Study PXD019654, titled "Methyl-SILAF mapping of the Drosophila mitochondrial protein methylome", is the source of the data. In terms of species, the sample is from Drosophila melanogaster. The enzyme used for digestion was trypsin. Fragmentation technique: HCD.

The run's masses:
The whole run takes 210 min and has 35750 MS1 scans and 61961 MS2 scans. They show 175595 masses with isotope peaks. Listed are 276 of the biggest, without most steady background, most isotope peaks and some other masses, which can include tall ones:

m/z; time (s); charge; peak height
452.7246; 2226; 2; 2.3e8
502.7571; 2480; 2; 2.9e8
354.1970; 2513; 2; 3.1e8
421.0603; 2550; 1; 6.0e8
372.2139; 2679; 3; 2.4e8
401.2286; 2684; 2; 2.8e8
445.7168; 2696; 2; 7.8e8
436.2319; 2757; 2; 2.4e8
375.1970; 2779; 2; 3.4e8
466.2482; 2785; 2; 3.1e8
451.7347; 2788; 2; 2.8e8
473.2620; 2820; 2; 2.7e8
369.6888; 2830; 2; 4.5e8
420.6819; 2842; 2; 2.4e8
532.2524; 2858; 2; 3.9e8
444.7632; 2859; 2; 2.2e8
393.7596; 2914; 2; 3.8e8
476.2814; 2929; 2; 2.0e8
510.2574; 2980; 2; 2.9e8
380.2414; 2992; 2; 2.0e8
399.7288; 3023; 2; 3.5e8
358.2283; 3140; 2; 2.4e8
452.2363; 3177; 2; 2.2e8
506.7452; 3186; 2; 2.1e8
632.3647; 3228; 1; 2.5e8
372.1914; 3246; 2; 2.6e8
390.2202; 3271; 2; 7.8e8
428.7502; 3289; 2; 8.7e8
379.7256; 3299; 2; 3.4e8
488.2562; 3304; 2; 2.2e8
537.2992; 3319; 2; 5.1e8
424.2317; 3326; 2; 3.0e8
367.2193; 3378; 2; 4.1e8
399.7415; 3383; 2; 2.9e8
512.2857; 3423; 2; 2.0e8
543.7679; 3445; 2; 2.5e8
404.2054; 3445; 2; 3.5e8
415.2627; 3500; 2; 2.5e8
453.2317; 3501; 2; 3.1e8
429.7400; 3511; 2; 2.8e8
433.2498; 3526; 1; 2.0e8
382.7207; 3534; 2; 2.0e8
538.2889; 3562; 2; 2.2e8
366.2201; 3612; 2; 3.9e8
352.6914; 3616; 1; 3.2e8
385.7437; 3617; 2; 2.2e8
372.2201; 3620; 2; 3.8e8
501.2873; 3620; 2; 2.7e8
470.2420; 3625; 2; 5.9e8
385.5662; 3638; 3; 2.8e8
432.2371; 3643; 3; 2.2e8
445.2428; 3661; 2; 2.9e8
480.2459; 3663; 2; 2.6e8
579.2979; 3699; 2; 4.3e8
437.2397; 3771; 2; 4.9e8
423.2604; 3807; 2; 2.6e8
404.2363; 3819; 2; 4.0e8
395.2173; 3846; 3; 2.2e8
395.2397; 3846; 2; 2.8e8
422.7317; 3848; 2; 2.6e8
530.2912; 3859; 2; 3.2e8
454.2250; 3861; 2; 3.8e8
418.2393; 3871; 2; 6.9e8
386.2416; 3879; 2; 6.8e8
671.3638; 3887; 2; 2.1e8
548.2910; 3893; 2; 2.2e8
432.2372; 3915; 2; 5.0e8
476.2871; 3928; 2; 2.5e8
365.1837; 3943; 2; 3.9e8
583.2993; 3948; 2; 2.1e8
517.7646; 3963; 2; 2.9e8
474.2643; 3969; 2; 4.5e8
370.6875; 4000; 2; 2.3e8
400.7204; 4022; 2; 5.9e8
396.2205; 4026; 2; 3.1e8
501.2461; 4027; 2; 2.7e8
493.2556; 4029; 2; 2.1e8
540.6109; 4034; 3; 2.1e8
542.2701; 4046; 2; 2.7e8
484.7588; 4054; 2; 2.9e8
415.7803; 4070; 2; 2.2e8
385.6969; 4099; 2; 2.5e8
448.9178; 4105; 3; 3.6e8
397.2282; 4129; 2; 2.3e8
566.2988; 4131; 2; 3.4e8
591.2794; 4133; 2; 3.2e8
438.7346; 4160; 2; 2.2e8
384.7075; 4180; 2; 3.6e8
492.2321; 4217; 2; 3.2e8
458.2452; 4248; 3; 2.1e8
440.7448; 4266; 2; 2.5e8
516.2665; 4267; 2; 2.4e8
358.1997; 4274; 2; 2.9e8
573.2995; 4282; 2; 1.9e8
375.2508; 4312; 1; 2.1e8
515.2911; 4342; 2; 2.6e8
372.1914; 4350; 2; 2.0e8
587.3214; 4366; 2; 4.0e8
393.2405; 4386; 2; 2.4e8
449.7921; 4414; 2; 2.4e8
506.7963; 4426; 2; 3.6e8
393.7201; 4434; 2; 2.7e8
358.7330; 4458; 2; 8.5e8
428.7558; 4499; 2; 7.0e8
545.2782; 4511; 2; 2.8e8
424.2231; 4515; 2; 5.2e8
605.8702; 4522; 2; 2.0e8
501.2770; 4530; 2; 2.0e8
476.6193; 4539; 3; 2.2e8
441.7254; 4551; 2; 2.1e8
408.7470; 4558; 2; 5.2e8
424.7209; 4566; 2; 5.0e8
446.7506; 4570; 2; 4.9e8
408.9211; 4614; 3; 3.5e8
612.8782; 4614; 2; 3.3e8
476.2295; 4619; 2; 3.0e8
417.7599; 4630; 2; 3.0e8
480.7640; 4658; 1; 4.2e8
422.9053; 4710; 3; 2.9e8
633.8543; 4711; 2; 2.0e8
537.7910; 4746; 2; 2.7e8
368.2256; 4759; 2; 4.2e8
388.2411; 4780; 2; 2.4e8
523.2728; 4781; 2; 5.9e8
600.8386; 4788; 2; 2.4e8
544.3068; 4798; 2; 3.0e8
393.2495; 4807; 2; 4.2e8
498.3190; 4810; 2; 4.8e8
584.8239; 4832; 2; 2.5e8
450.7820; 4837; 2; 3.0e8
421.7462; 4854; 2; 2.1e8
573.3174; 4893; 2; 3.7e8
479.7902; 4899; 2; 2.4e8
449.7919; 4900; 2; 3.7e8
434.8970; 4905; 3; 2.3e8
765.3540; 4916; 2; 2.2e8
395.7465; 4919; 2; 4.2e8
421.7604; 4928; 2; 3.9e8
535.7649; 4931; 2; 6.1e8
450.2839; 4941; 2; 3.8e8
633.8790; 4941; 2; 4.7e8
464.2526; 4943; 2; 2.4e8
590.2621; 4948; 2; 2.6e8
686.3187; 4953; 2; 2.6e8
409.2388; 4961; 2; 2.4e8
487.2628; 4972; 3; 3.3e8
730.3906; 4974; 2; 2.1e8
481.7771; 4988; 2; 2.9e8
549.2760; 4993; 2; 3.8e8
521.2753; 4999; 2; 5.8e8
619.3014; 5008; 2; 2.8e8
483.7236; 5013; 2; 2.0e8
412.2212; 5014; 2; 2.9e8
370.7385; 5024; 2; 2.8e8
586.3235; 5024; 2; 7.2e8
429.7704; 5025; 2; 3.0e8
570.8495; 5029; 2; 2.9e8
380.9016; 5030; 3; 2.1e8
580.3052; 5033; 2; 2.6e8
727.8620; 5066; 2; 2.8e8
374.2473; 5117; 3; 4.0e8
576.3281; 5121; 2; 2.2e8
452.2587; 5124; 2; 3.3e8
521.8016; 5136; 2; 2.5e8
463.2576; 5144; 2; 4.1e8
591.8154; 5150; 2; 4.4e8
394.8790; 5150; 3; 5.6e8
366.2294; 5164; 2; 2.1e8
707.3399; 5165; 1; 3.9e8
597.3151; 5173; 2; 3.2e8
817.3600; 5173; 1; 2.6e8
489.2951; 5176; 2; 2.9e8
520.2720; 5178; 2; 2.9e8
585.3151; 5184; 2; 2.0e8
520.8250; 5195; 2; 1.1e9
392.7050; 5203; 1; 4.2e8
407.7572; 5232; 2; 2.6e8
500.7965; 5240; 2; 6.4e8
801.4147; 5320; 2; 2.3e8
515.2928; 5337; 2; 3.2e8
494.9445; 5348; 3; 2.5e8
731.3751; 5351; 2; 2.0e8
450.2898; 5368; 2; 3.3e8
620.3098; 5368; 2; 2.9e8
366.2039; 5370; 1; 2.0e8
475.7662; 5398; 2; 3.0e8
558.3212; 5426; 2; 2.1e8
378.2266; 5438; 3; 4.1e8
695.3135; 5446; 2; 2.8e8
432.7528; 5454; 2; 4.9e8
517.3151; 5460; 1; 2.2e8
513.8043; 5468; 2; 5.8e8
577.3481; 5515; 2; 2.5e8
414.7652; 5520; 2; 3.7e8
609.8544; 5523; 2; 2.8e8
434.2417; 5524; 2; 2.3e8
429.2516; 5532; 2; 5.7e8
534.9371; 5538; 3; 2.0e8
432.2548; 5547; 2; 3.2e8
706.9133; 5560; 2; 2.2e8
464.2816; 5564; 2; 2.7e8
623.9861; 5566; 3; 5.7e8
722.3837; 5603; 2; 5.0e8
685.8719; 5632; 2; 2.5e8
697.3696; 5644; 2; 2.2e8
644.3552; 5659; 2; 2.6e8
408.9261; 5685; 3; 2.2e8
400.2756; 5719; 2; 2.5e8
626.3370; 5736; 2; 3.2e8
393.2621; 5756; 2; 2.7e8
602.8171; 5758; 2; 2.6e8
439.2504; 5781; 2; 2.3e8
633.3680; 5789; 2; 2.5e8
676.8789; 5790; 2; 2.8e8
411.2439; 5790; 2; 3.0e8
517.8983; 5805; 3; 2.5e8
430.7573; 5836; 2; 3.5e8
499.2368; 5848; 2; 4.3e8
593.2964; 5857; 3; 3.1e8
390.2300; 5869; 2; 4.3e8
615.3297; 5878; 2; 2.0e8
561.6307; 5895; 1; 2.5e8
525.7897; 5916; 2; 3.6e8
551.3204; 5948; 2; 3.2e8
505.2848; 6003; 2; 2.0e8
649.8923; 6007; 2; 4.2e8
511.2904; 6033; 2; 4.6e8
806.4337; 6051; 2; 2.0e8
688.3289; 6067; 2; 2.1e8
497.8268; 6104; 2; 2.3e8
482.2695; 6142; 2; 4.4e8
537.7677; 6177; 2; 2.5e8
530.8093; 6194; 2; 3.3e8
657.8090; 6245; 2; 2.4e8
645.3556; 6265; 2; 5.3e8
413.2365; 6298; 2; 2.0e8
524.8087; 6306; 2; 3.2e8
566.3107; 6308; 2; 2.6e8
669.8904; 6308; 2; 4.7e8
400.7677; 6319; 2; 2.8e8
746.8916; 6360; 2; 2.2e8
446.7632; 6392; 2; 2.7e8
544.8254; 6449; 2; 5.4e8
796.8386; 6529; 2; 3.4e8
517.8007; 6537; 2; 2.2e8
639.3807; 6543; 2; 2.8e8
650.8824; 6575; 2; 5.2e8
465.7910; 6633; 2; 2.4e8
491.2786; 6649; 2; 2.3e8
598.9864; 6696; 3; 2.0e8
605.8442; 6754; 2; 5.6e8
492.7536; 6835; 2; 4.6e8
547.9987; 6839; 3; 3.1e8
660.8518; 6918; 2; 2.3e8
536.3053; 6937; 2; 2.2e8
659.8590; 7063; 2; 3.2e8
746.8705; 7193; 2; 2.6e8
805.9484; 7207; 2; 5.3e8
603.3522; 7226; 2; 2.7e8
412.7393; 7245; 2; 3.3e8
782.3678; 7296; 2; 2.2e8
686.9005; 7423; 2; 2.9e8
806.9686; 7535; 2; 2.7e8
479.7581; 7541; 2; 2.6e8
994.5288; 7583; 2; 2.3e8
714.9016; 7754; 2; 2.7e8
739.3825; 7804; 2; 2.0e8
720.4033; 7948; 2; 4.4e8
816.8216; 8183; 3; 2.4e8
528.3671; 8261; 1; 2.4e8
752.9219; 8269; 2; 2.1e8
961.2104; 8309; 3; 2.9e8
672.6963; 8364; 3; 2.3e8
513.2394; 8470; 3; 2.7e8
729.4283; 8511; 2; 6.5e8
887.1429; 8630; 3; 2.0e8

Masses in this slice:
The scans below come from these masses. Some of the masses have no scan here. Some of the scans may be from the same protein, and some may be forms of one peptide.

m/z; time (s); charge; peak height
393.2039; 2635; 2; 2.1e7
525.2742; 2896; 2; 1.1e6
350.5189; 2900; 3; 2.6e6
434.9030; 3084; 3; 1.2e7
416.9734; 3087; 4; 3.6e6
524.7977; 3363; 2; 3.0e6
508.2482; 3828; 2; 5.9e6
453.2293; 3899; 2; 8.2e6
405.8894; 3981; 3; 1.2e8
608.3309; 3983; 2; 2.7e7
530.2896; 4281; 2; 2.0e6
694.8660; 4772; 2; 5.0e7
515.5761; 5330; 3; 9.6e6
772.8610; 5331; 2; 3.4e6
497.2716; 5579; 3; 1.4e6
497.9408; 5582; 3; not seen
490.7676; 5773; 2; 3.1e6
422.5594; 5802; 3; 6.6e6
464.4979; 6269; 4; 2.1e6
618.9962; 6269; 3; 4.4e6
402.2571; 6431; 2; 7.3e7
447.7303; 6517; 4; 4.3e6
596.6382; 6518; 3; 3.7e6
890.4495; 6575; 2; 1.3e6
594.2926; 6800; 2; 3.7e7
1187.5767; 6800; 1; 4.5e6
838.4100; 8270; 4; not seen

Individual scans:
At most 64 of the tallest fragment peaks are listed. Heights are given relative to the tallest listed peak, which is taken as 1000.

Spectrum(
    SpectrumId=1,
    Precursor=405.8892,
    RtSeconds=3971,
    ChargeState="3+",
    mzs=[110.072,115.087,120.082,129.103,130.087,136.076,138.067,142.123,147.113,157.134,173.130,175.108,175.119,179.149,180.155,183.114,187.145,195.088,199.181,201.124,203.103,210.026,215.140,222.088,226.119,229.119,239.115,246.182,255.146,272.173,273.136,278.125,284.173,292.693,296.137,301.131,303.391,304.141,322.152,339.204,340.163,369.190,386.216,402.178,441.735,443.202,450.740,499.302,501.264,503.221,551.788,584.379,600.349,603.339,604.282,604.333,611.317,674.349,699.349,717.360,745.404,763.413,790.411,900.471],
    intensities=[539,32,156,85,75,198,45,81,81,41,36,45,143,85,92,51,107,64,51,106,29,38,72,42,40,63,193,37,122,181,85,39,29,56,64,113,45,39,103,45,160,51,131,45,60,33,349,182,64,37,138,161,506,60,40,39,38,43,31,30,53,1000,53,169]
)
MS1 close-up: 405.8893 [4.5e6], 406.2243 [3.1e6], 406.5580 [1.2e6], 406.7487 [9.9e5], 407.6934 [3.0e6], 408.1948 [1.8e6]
Proposed peptides:
1) ITTHYTLNPR [almost certain]
Assignments: 110.07 imm(H), 136.08 imm(Y), 175.11 int. TT-CO, 175.12 y1, 187.15 a2, 203.10 int. TT, 215.14 b2, 239.12 int. TH, 255.15 y2-NH3, 272.17 y2, 273.14 int. HY-CO, 301.13 int. HY, 322.15 int. TTH-H2O, 340.16 int. TTH, 369.19 y3-NH3, 386.22 y3, 402.18 int. THY, 441.74 y7-H2O++, 450.74 y7++, 499.30 y4, 501.26 y8++, 551.79 y9++, 600.35 y5, 699.35 b6-H2O, 717.36 b6, 745.40 y6-H2O, 763.41 y6, 900.47 y7

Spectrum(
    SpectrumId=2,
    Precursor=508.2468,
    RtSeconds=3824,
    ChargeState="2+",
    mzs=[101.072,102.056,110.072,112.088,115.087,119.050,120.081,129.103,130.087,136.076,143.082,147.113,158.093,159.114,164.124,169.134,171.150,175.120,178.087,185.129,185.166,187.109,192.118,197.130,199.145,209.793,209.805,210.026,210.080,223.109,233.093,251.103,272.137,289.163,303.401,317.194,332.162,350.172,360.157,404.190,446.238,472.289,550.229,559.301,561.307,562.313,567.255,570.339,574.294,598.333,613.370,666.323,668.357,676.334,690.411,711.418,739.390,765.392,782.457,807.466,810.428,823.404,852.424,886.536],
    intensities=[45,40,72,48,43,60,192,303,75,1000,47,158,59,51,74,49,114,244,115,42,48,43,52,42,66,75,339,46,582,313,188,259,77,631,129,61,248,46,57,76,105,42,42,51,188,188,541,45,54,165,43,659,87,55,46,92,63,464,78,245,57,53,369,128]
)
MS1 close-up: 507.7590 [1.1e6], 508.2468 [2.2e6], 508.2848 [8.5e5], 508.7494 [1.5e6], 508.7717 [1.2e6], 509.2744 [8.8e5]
Proposed peptides:
1) YSVVYDNR [almost certain]
Assignments: 112.09 imm(R-NH3), 136.08 imm(Y), 158.09 y1-NH3, 159.11 int. SV-CO, 171.15 int. VV-CO, 175.12 y1, 187.11 int. SV, 199.15 int. VV, 223.11 a2, 233.09 b2-H2O, 251.10 b2, 272.14 y2-NH3, 289.16 y2, 332.16 b3-H2O, 350.17 b3, 404.19 y3, 550.23 y4-NH3, 567.26 y4, 666.32 y5, 765.39 y6, 852.42 y7

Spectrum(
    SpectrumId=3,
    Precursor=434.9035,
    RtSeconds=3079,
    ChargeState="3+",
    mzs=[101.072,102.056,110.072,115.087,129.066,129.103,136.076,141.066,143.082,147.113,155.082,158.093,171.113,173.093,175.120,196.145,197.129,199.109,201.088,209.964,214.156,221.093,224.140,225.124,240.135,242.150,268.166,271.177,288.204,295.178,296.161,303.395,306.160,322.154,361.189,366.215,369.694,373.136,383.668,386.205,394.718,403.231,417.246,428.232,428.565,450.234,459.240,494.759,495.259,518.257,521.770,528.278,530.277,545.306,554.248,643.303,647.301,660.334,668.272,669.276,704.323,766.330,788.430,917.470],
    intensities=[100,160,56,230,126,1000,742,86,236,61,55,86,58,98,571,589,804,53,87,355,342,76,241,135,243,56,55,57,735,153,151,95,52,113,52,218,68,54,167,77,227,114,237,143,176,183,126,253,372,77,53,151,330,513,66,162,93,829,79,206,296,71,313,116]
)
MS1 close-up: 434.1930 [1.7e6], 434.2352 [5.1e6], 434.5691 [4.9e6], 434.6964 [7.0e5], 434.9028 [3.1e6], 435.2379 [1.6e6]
Proposed peptides:
1) QLAAEKDQEIR with an M+2 precursor [almost certain]
Assignments: 101.07 a1, 102.06 imm(E), 115.09 int. AA-CO, 143.08 int. AA, 158.09 y1-NH3, 173.09 int. AE-CO, 175.12 y1, 201.09 int. AE, 214.16 a2, 224.14 b2-H2O, 225.12 b2-NH3, 242.15 b2, 271.18 y2-NH3, 288.20 y2, 295.18 b3-H2O, 296.16 b3-NH3, 322.15 y5-NH3++, 366.22 b4-H2O, 369.69 b7-H2O++, 373.14 int. DQE, 386.21 y6-NH3++, 394.72 y6++, 417.25 y3, 428.23 parent-H2O+++, 428.57 parent-H2O+++ isotope, 450.23 y7-H2O++, 459.24 y7++, 494.76 y8++, 495.26 b5-H2O, 528.28 y4-NH3, 530.28 y9++, 545.31 y4, 643.30 y5-NH3, 660.33 y5, 788.43 y6, 917.47 y7

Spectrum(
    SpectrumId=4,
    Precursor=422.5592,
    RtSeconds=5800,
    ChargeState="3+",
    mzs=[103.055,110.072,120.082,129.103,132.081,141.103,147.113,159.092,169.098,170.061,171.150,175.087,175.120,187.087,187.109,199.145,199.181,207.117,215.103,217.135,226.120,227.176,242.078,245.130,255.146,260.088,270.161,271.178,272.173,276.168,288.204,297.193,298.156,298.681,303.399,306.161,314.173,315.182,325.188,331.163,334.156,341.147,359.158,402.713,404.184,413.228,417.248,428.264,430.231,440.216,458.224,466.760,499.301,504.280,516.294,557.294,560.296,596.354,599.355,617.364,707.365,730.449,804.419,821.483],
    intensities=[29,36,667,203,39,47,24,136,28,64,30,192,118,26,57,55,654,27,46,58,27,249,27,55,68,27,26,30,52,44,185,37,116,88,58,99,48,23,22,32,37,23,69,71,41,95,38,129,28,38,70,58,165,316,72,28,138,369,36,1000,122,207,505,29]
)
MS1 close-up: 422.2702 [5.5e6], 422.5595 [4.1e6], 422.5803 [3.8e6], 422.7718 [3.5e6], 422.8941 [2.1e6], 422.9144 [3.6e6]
Proposed peptides:
1) FWKPFFHTR [almost certain]
Assignments: 110.07 imm(H), 120.08 imm(F), 159.09 imm(W), 175.12 y1, 207.12 y3++, 276.17 y2, 306.16 a2, 334.16 b2, 402.71 y6++, 413.23 y3, 466.76 y7++, 560.30 y4, 707.37 y5, 804.42 y6
Looks chimeric with: GSDVVVIPAGVPR (3+, m/z 422.58): 260.09 b3, 272.17 y2, 359.16 b4, 428.26 y4, 458.22 b5, 499.30 y5, 557.29 b6, 596.35 y6

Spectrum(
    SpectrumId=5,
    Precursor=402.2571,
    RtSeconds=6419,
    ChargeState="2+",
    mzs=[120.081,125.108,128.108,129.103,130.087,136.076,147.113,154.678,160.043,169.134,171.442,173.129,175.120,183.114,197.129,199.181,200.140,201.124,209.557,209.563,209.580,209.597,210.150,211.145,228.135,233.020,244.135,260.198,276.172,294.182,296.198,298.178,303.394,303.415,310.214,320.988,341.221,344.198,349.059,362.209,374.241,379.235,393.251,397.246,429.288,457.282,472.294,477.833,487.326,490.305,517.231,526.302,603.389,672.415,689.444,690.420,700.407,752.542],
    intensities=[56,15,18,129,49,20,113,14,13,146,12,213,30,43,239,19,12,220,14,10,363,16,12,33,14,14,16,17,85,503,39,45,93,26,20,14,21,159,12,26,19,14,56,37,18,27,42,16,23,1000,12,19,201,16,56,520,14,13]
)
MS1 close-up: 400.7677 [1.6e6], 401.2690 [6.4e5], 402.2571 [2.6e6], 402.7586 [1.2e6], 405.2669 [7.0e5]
Proposed peptides:
1) ISIPVFK [almost certain]
Assignments: 120.08 imm(F), 129.10 y1-H2O, 130.09 y1-NH3, 147.11 y1, 169.13 int. PV-CO, 173.13 a2, 183.11 b2-H2O, 197.13 int. PV, 201.12 b2, 211.15 int. IP, 276.17 y2-H2O, 294.18 y2, 296.20 b3-H2O, 298.18 int. SIP, 310.21 int. IPV, 344.20 int. PVF, 393.25 y3, 397.25 int. SIPV, 457.28 int. IPVF, 472.29 y4-H2O, 490.31 y4, 603.39 y5, 672.42 y6-H2O, 690.42 y6

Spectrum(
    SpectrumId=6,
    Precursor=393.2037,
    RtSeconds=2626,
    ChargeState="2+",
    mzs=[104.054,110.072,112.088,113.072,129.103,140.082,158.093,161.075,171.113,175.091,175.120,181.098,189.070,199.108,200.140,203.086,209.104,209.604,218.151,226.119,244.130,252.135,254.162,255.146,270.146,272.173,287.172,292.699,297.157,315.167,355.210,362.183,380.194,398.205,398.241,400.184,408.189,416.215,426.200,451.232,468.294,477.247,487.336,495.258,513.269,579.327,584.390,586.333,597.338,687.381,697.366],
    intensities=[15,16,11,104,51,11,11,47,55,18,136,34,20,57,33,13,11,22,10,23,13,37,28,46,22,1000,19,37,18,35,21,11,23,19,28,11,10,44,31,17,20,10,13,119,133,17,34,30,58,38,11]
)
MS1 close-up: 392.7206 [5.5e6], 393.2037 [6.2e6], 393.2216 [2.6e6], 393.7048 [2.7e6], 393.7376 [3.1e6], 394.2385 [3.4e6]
Proposed peptides:
1) GMELHAK [highly likely]
Assignments: 104.05 imm(M), 110.07 imm(H), 129.10 y1-H2O, 161.08 a2, 189.07 b2, 200.14 y2-H2O, 218.15 y2, 355.21 y3, 468.29 y4, 579.33 y5-H2O, 597.34 y5

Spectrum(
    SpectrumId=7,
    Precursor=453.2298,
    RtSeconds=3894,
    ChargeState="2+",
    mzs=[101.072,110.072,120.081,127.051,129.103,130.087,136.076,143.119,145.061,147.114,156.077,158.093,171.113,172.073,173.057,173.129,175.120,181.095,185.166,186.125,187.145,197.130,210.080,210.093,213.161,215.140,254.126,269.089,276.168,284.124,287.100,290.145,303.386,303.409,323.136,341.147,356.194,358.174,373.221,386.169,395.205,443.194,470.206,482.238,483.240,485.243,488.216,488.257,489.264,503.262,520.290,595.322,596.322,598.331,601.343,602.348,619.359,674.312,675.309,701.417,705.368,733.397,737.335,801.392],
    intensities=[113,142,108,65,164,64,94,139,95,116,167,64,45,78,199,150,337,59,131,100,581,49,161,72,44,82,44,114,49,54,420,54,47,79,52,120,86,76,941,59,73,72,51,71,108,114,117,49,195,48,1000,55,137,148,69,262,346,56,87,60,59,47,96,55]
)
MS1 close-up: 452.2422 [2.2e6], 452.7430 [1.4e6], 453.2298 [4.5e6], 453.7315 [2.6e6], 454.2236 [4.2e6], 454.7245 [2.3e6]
Proposed peptides:
1) DGNVFPTR [almost certain]
Assignments: 120.08 imm(F), 145.06 a2, 158.09 y1-NH3, 172.07 int. GN, 173.06 b2, 175.12 y1, 269.09 b3-H2O, 276.17 y2, 287.10 b3, 356.19 y3-NH3, 358.17 a4, 373.22 y3, 386.17 b4, 503.26 y4-NH3, 520.29 y4, 601.34 y5-H2O, 619.36 y5, 733.40 y6

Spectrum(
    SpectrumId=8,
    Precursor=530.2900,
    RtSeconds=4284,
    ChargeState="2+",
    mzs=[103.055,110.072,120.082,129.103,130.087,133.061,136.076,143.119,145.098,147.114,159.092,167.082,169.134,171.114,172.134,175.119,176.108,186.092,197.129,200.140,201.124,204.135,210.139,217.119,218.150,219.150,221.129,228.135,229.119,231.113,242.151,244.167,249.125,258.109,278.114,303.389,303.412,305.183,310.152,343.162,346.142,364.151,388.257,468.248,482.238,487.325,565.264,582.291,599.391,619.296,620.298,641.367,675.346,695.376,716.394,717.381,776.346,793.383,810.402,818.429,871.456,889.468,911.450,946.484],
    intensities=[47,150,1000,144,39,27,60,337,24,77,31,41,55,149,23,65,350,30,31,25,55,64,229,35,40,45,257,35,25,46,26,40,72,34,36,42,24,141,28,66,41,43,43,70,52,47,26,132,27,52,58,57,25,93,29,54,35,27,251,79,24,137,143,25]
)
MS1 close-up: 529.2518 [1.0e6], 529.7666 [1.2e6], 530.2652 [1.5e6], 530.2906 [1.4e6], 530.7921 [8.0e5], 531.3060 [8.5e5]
Proposed peptides:
1) GIATN[+0.9840]DVGIAK [highly likely]
Assignments: 129.10 y1-H2O, 130.09 y1-NH3, 143.12 a2, 147.11 y1, 171.11 b2, 200.14 y2-H2O, 201.12 y2-NH3, 218.15 y2, 242.15 b3, 244.17 y5++, 388.26 y4, 487.33 y5, 717.38 y7, 818.43 y8, 871.46 y9-H2O, 889.47 y9

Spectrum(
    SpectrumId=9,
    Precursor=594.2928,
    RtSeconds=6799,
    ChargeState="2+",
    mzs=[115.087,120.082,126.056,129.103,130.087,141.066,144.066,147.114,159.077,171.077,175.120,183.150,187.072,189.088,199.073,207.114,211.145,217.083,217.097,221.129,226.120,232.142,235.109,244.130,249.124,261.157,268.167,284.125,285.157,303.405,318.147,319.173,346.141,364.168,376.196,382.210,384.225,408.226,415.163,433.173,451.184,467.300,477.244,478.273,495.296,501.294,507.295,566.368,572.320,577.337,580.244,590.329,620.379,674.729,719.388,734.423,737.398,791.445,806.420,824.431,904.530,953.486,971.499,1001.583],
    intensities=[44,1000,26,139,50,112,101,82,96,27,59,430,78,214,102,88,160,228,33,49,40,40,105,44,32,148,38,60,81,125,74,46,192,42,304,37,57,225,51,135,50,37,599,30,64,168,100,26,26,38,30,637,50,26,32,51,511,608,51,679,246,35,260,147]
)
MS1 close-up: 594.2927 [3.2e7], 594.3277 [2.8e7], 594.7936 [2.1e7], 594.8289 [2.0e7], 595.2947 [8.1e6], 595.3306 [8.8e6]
Proposed peptides:
1) DTFSFLTGSGR [almost certain]
Assignments: 120.08 imm(F), 141.07 int. TG-H2O, 159.08 int. TG, 175.12 y1, 189.09 a2, 199.07 b2-H2O, 207.11 int. FS-CO, 217.08 b2, 217.10 int. FS-H2O, 221.13 int. TF-CO, 232.14 y2, 235.11 int. FS, 249.12 int. TF, 319.17 y3, 346.14 b3-H2O, 376.20 y4, 433.17 b4-H2O, 451.18 b4, 477.24 y5, 572.32 y6-H2O, 580.24 b5-H2O, 590.33 y6, 719.39 y7-H2O, 737.40 y7, 806.42 y8-H2O, 824.43 y8, 953.49 y9-H2O, 971.50 y9
Looks chimeric with: ADPLGNLVFNK (2+, m/z 594.33): 147.11 y1, 187.07 b2, 261.16 y2, 284.13 b3, 408.23 y3, 507.30 y4, 620.38 y5, 734.42 y6, 791.45 y7, 904.53 y8, 1001.58 y9

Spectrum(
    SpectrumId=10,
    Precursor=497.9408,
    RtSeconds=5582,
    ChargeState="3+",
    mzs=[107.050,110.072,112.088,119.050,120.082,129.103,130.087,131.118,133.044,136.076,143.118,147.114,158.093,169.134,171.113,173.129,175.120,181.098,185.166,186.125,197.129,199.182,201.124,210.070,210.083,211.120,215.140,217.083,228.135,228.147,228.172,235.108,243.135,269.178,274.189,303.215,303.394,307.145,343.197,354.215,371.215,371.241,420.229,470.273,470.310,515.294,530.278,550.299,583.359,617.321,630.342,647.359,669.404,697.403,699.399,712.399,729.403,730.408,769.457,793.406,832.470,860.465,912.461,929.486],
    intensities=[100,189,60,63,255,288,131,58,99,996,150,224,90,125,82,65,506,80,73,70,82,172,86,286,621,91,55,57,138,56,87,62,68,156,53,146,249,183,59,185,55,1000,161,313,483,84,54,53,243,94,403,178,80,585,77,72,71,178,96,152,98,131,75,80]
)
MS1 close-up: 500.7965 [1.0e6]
Proposed peptides:
1) ARIELNYC[+57.0215]VPVR with an M+2 precursor [almost certain]
Assignments: 112.09 imm(R-NH3), 133.04 imm(C(cam)), 136.08 imm(Y), 158.09 y1-NH3, 169.13 int. VP-CO, 175.12 y1, 186.13 y3++, 197.13 int. VP, 211.12 b2-NH3, 215.14 int. IE-CO, 228.14 int. LN, 228.15 b2, 243.14 int. IE, 274.19 y2, 354.22 y3-NH3, 371.24 y3, 470.27 b4, 470.31 y4, 583.36 b5, 630.34 y5, 669.40 a6, 697.40 b6, 793.41 y6, 832.47 a7, 860.47 b7

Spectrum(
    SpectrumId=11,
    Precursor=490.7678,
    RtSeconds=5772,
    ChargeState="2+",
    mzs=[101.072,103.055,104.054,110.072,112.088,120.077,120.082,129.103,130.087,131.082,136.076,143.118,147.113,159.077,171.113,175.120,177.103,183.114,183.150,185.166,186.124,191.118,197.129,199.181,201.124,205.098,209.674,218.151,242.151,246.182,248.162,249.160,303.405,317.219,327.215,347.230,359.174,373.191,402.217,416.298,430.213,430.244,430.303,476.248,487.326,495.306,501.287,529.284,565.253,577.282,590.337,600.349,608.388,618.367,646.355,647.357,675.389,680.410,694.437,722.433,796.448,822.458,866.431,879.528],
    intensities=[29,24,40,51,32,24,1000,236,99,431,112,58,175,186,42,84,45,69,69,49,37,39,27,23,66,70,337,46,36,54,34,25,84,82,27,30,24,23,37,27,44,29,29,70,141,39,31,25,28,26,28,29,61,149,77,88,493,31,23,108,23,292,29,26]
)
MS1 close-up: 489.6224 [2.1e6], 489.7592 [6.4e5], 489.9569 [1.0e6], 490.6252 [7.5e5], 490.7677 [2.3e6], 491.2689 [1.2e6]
Proposed peptides:
1) SAFGMGLAVK [almost certain]
Assignments: 104.05 imm(M), 120.08 imm(F), 129.10 y1-H2O, 130.09 y1-NH3, 131.08 a2, 143.12 int. GL-CO, 147.11 y1, 159.08 b2, 171.11 int. GL, 177.10 int. FG-CO, 205.10 int. FG, 242.15 int. GLA, 246.18 y2, 317.22 y3, 359.17 int. GMGL, 373.19 int. MGLA, 430.30 y4, 487.33 y5, 618.37 y6, 675.39 y7, 822.46 y8

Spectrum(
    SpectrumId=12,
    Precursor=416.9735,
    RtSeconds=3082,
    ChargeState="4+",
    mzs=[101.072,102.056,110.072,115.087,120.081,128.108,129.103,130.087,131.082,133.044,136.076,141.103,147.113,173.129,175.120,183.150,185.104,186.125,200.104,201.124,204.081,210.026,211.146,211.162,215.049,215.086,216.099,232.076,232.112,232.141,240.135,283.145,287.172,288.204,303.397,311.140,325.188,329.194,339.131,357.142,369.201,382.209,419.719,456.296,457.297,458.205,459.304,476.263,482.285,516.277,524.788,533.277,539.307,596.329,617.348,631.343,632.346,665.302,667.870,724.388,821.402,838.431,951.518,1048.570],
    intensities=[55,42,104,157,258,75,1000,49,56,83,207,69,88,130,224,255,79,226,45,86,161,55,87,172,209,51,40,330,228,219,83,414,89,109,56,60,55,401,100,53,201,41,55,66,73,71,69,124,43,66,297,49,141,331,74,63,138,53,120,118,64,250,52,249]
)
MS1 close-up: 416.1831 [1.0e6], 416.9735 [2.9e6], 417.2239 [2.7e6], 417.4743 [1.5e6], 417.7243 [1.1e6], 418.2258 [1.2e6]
Proposed peptides: none found

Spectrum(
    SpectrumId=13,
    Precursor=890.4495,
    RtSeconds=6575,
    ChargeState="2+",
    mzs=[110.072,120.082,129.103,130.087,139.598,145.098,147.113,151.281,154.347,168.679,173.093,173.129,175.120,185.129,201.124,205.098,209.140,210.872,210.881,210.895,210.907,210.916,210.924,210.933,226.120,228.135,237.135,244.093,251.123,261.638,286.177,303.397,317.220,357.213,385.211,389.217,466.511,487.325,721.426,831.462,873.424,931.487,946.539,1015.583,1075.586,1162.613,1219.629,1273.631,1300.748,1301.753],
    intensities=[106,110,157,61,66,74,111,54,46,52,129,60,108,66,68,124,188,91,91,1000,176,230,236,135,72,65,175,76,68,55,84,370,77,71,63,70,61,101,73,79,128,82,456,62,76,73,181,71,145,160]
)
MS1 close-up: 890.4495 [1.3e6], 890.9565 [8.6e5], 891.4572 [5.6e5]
Proposed peptides:
1) FGLNEGSEPQAYGIGLK [almost certain]
Assignments: 120.08 imm(F), 129.10 y1-H2O, 130.09 y1-NH3, 147.11 y1, 205.10 b2, 228.14 int. GIG, 317.22 y3, 487.33 y5, 721.43 y7, 946.54 y9, 1075.59 y10, 1162.61 y11, 1219.63 y12

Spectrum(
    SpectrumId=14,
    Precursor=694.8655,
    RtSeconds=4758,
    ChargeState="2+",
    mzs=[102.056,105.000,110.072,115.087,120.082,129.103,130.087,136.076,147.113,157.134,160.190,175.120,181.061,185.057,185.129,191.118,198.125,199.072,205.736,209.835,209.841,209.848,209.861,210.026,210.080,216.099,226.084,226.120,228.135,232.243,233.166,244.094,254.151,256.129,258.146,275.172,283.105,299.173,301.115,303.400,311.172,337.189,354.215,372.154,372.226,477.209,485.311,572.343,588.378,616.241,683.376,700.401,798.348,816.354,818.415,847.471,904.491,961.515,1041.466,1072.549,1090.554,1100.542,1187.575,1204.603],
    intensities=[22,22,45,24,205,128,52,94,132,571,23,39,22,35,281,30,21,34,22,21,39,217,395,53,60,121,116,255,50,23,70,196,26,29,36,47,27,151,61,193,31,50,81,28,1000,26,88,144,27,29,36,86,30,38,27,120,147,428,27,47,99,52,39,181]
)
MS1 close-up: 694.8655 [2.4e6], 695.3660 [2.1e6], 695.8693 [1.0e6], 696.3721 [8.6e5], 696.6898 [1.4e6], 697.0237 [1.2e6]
Proposed peptides:
1) AINEGGFQSLPQK [almost certain]
Assignments: 102.06 imm(E), 120.08 imm(F), 129.10 y1-H2O, 130.09 y1-NH3, 147.11 y1, 157.13 a2, 185.13 b2, 198.13 int. PQ-CO, 216.10 int. QS, 226.08 int. NE-H2O, 226.12 int. PQ, 228.14 int. IN, 244.09 int. NE, 258.15 y2-NH3, 275.17 y2, 283.11 int. NEG-H2O, 299.17 b3, 301.12 int. NEG, 354.22 y3-H2O, 372.23 y3, 485.31 y4, 572.34 y5, 683.38 y6-NH3, 700.40 y6, 847.47 y7, 904.49 y8, 961.52 y9, 1072.55 y10-H2O, 1090.55 y10, 1187.58 y11-NH3, 1204.60 y11

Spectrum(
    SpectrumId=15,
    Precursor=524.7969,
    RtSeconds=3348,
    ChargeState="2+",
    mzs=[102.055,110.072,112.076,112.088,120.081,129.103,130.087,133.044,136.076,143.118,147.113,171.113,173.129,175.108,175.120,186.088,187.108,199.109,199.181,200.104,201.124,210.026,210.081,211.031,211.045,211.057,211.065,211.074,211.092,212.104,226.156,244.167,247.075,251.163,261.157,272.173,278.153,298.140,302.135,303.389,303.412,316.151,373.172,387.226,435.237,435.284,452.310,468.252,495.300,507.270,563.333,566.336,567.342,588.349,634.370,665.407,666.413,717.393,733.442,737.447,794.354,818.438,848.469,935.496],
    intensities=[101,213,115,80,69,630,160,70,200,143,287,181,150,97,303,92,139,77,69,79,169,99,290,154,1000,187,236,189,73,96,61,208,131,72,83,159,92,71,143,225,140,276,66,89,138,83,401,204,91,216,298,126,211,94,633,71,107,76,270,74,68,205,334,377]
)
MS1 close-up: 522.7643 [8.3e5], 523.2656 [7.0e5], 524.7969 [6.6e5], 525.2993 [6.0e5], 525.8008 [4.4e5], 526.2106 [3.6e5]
Proposed peptides:
1) ISDVAKYPR [almost certain]
Assignments: 112.09 imm(R-NH3), 136.08 imm(Y), 173.13 a2, 175.12 y1, 201.12 b2, 272.17 y2, 298.14 b3-H2O, 302.14 int. SDV, 316.15 b3, 373.17 int. SDVA, 435.24 y3, 468.25 y8++, 563.33 y4, 634.37 y5, 733.44 y6, 848.47 y7, 935.50 y8

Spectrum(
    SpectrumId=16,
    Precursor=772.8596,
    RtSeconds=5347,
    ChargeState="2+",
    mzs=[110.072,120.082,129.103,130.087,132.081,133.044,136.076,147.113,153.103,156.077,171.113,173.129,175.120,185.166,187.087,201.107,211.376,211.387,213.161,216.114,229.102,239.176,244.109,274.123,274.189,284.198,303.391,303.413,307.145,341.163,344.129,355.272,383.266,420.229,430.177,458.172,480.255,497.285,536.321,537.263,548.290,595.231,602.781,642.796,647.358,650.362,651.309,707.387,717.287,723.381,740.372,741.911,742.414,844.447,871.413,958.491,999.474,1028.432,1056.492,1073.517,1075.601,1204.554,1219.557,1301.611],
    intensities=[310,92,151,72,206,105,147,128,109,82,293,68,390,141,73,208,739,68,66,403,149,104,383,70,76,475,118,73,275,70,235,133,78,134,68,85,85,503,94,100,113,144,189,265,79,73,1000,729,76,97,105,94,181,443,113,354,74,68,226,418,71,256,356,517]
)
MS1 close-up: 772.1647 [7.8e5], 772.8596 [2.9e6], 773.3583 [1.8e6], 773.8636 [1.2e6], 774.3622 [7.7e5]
Proposed peptides:
1) GWPMDNHGNYVVR [almost certain]
Assignments: 110.07 imm(H), 136.08 imm(Y), 175.12 y1, 201.11 int. PM-CO, 216.11 a2, 229.10 int. PM, 244.11 b2, 274.19 y2, 341.16 b3, 344.13 int. PMD, 458.17 int. PMDN, 536.32 y4, 537.26 y9++, 595.23 int. PMDNH, 602.78 y10++, 642.80 y11-NH3++, 650.36 y5, 651.31 y11++, 707.39 y6, 844.45 y7, 958.49 y8, 1056.49 y9-NH3, 1073.52 y9, 1204.55 y10, 1301.61 y11

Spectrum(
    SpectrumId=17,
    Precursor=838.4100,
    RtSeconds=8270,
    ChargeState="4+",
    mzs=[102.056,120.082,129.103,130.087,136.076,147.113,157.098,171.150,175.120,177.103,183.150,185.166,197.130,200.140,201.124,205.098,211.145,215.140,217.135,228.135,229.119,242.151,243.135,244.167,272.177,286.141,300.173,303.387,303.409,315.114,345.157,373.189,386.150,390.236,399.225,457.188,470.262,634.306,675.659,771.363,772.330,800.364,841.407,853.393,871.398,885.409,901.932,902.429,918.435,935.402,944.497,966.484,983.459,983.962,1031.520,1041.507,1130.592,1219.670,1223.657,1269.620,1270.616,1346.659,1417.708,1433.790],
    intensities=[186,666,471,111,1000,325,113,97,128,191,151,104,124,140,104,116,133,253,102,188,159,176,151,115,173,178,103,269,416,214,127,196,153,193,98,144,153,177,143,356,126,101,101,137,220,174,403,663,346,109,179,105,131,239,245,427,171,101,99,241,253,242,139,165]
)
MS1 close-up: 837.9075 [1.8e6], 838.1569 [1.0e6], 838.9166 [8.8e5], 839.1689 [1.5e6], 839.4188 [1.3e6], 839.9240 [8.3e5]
Proposed peptides:
1) WLGDQAEALGVEIYPGC[+57.0215]AASEVLFHEDGSVK with an M+3 precursor [almost certain]
Assignments: 102.06 imm(E), 120.08 imm(F), 129.10 y1-H2O, 130.09 y1-NH3, 136.08 imm(Y), 147.11 y1, 157.10 int. GV, 201.12 int. VE-CO, 215.14 int. EI-CO, 229.12 int. VE, 242.15 int. ALG, 243.14 int. EI, 272.18 a2, 286.14 int. LGD, 300.17 b2, 315.11 int. PGC[+57.0215], 386.15 int. PGC[+57.0215]A, 390.24 y4, 399.23 int. LGVE, 457.19 int. PGC[+57.0215]AA, 634.31 y6, 771.36 y7, 800.36 b7, 853.39 y16++, 871.40 b8, 901.93 y17++, 902.43 y17++ isotope, 918.44 y8, 966.48 b9-H2O, 983.46 y18++, 983.96 y18++ isotope, 1031.52 y9, 1041.51 b10, 1130.59 y10, 1269.62 b12, 1270.62 b12 isotope, 1346.66 y12, 1417.71 y13

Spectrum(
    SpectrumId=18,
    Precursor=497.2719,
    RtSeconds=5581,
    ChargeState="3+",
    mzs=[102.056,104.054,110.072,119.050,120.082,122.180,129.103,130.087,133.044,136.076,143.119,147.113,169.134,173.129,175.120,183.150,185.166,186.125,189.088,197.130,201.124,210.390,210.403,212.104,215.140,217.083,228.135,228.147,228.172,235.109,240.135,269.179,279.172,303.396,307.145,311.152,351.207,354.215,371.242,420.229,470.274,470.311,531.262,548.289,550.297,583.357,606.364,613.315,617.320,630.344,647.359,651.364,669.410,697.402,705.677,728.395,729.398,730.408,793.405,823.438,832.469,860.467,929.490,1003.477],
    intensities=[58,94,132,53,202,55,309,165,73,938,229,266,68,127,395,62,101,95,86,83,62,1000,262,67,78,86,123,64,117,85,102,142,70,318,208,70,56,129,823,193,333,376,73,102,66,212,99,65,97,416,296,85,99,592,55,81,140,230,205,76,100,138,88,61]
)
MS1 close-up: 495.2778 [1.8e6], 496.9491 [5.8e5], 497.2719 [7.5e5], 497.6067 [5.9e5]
Proposed peptides:
1) ARIELNYC[+57.0215]VPVR [almost certain]
Assignments: 102.06 imm(E), 133.04 imm(C(cam)), 136.08 imm(Y), 169.13 int. VP-CO, 175.12 y1, 186.13 y3++, 197.13 int. VP, 228.14 int. LN, 228.15 b2, 354.22 y3-NH3, 371.24 y3, 470.27 b4, 470.31 y4, 583.36 b5, 613.32 y5-NH3, 630.34 y5, 669.41 a6, 697.40 b6, 793.41 y6, 832.47 a7, 860.47 b7, 1003.48 b8-NH3

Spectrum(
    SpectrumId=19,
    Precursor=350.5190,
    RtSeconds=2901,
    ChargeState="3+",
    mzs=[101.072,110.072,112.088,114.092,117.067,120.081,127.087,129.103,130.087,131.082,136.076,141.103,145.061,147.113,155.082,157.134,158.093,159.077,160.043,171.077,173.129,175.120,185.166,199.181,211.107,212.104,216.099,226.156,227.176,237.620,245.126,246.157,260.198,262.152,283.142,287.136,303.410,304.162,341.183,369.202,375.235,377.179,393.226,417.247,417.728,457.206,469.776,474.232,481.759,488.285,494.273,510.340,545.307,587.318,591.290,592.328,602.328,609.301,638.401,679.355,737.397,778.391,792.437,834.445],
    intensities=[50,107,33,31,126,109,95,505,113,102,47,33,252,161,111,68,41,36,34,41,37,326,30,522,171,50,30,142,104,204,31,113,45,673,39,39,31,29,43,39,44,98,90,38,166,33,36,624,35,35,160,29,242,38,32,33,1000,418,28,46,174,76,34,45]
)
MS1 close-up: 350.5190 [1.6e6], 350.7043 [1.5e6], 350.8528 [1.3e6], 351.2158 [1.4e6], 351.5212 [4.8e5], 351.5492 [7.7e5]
Proposed peptides:
1) SGAPKDTFAR [almost certain]
Assignments: 112.09 imm(R-NH3), 117.07 a2, 120.08 imm(F), 145.06 b2, 158.09 y1-NH3, 175.12 y1, 216.10 b3, 246.16 y2, 341.18 int. PKD, 369.20 y6++, 393.23 y3, 417.73 y7++, 481.76 y9++, 494.27 y4, 591.29 y5-H2O, 609.30 y5, 737.40 y6, 834.45 y7

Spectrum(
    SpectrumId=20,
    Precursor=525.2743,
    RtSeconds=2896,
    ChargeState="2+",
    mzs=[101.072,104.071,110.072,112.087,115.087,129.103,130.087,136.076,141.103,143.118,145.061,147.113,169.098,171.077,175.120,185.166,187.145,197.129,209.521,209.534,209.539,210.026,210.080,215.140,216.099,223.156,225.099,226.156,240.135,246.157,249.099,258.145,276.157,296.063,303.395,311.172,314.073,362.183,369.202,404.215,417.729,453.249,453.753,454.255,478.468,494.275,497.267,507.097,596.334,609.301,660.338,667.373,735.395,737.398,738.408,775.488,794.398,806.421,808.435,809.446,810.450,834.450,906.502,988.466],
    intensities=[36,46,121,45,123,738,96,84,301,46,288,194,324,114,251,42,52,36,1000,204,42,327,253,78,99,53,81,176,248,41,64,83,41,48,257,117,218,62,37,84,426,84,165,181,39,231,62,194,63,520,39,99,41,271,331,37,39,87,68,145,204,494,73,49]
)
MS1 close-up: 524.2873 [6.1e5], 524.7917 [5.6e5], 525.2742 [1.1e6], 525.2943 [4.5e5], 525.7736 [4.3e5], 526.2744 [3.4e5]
Same neutral mass as scan 19, at another charge and at about the same time. The peaks in common include scan 19's y1, y2, y4, y5, y6, y6++, y7 and y7++.
Proposed peptides:
1) SGAPKDTFAR [almost certain]
Assignments: 112.09 imm(R-NH3), 145.06 b2, 175.12 y1, 216.10 b3, 246.16 y2, 369.20 y6++, 417.73 y7++, 453.25 y8++, 494.28 y4, 609.30 y5, 660.34 int. PKDTFA, 737.40 y6, 834.45 y7

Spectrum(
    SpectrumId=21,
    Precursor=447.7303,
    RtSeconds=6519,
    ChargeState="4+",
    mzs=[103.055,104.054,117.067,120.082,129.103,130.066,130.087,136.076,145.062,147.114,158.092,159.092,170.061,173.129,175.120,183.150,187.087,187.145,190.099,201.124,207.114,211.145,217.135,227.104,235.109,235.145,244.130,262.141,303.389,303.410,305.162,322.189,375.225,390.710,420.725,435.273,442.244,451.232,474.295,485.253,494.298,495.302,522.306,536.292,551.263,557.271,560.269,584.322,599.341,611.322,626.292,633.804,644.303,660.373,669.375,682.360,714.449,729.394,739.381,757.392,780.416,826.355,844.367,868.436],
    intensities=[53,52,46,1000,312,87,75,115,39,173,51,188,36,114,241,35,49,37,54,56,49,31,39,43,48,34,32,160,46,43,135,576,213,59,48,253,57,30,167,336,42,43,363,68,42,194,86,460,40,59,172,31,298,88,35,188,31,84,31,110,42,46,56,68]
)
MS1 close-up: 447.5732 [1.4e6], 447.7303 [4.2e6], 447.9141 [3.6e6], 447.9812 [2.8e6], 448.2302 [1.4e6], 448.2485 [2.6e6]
Proposed peptides:
1) FKENRPEMSFSIFR [almost certain]
Assignments: 104.05 imm(M), 120.08 imm(F), 158.09 y1-NH3, 175.12 y1, 305.16 y2-NH3, 322.19 y2, 435.27 y3, 451.23 b7++, 522.31 y4, 551.26 b9-H2O++, 557.27 y9++, 560.27 b9++, 633.80 b10++, 669.38 y5, 739.38 y6-NH3

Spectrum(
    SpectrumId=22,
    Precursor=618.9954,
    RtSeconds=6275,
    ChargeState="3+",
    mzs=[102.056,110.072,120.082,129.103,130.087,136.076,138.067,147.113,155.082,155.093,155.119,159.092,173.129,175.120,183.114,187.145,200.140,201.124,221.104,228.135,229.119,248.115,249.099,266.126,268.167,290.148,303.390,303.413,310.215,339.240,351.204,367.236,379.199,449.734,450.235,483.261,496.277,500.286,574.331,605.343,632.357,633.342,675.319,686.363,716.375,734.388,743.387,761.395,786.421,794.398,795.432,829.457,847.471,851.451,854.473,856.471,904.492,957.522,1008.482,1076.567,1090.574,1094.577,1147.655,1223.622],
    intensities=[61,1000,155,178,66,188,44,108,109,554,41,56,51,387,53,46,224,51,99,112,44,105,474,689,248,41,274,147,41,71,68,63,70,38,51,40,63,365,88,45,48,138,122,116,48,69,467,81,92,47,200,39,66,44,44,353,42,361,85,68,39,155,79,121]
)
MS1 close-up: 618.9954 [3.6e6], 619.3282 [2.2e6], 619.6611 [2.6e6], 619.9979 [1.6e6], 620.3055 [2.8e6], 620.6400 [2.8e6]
Proposed peptides:
1) HQPGLVEHTIGWPLDR [almost certain]
Assignments: 102.06 imm(E), 110.07 imm(H), 155.08 int. PG, 159.09 imm(W), 175.12 y1, 201.12 int. VE-CO, 229.12 int. VE, 248.12 b2-H2O, 249.10 b2-NH3, 266.13 b2, 268.17 int. PGL, 290.15 y2, 367.24 int. PGLV, 449.73 b8++, 483.26 y4-NH3, 496.28 int. PGLVE, 500.29 y4, 632.36 b6, 633.34 int. PGLVEH, 686.36 y5, 743.39 y6, 761.40 b7, 786.42 y14-H2O++, 795.43 y14++, 856.47 y7, 957.52 y8, 1076.57 y9-H2O, 1094.58 y9, 1223.62 y10

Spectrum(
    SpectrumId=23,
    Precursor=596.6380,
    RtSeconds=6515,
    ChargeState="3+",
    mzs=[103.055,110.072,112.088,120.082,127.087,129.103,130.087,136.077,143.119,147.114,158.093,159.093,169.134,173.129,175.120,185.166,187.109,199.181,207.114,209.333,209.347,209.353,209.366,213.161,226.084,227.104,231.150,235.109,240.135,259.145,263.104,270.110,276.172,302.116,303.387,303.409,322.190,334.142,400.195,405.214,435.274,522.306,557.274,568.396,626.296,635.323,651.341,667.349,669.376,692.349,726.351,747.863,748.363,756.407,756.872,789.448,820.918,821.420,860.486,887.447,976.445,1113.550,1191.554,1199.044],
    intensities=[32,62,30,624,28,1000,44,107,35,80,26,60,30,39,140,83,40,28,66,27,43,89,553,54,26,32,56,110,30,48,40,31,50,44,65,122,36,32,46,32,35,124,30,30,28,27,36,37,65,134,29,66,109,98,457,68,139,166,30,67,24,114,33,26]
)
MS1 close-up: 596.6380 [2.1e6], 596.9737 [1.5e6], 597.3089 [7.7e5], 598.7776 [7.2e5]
The same neutral mass as scan 21, in a different charge state and at about the same time. The peaks in common include that scan's y1, y2, y3, y4, y5 and y9++.
Proposed peptides:
1) FKENRPEMSFSIFR [almost certain]
Assignments: 112.09 imm(R-NH3), 120.08 imm(F), 158.09 y1-NH3, 175.12 y1, 259.15 b2-NH3, 276.17 b2, 322.19 y2, 400.20 int. ENR, 405.21 b3, 435.27 y3, 522.31 y4, 557.27 y9++, 635.32 y10++, 669.38 y5, 692.35 y11++, 747.86 y12-H2O++, 748.36 y12-NH3++, 756.41 y6, 756.87 y12++, 820.92 y13++, 821.42 y13++ isotope, 887.45 y7, 1113.55 y9

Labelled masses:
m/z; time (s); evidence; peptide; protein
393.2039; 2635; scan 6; GMELHAK; Etf-QO
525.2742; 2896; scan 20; SGAPKDTFAR; Etf-QO
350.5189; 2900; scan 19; SGAPKDTFAR; Etf-QO
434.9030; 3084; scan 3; QLAAEKDQEIR with an M+2 precursor; Etf-QO
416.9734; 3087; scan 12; no label; -
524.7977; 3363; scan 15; ISDVAKYPR; Etf-QO
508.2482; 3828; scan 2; YSVVYDNR; CG7639
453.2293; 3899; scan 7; DGNVFPTR; CG7639
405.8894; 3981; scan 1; ITTHYTLNPR; Etf-QO
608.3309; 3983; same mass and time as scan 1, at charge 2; ITTHYTLNPR; Etf-QO
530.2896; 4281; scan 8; GIATN[+0.9840]DVGIAK; Etf-QO
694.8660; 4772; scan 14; AINEGGFQSLPQK; Etf-QO
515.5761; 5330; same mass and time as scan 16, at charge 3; GWPMDNHGNYVVR; Etf-QO
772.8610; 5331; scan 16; GWPMDNHGNYVVR; Etf-QO
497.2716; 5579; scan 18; ARIELNYC[+57.0215]VPVR; CG7639
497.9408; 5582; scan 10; ARIELNYC[+57.0215]VPVR with an M+2 precursor; CG7639
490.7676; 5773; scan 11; SAFGMGLAVK; CG7639
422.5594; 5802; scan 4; FWKPFFHTR; CG7639
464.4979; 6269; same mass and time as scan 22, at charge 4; HQPGLVEHTIGWPLDR; Etf-QO
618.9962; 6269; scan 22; HQPGLVEHTIGWPLDR; Etf-QO
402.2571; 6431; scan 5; ISIPVFK; Etf-QO
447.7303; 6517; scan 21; FKENRPEMSFSIFR; CG7639
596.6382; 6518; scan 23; FKENRPEMSFSIFR; CG7639
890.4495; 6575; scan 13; FGLNEGSEPQAYGIGLK; Etf-QO
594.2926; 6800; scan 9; DTFSFLTGSGR; Etf-QO
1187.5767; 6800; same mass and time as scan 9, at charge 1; DTFSFLTGSGR; Etf-QO
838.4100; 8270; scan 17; WLGDQAEALGVEIYPGC[+57.0215]AASEVLFHEDGSVK with an M+3 precursor; Etf-QO

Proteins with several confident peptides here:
- Scans 1, 3, 5, 6, 8, 9, 13, 14, 15, 16, 17, 19, 20 and 22: 13 peptides of Electron transfer flavoprotein-ubiquinone oxidoreductase (Etf-QO, Q7JWF1). These scans cover residues 22-40, 78-88, 134-164, 171-229, 249-265, 275-290 and 354-366 of its 604 residues.
- Scans 2, 4, 7, 10, 11, 18, 21 and 23: 6 peptides of SAM50-like protein CG7639 (CG7639, Q9V784). These scans cover residues 155-177, 246-261, 398-407 and 412-423 of its 443 residues.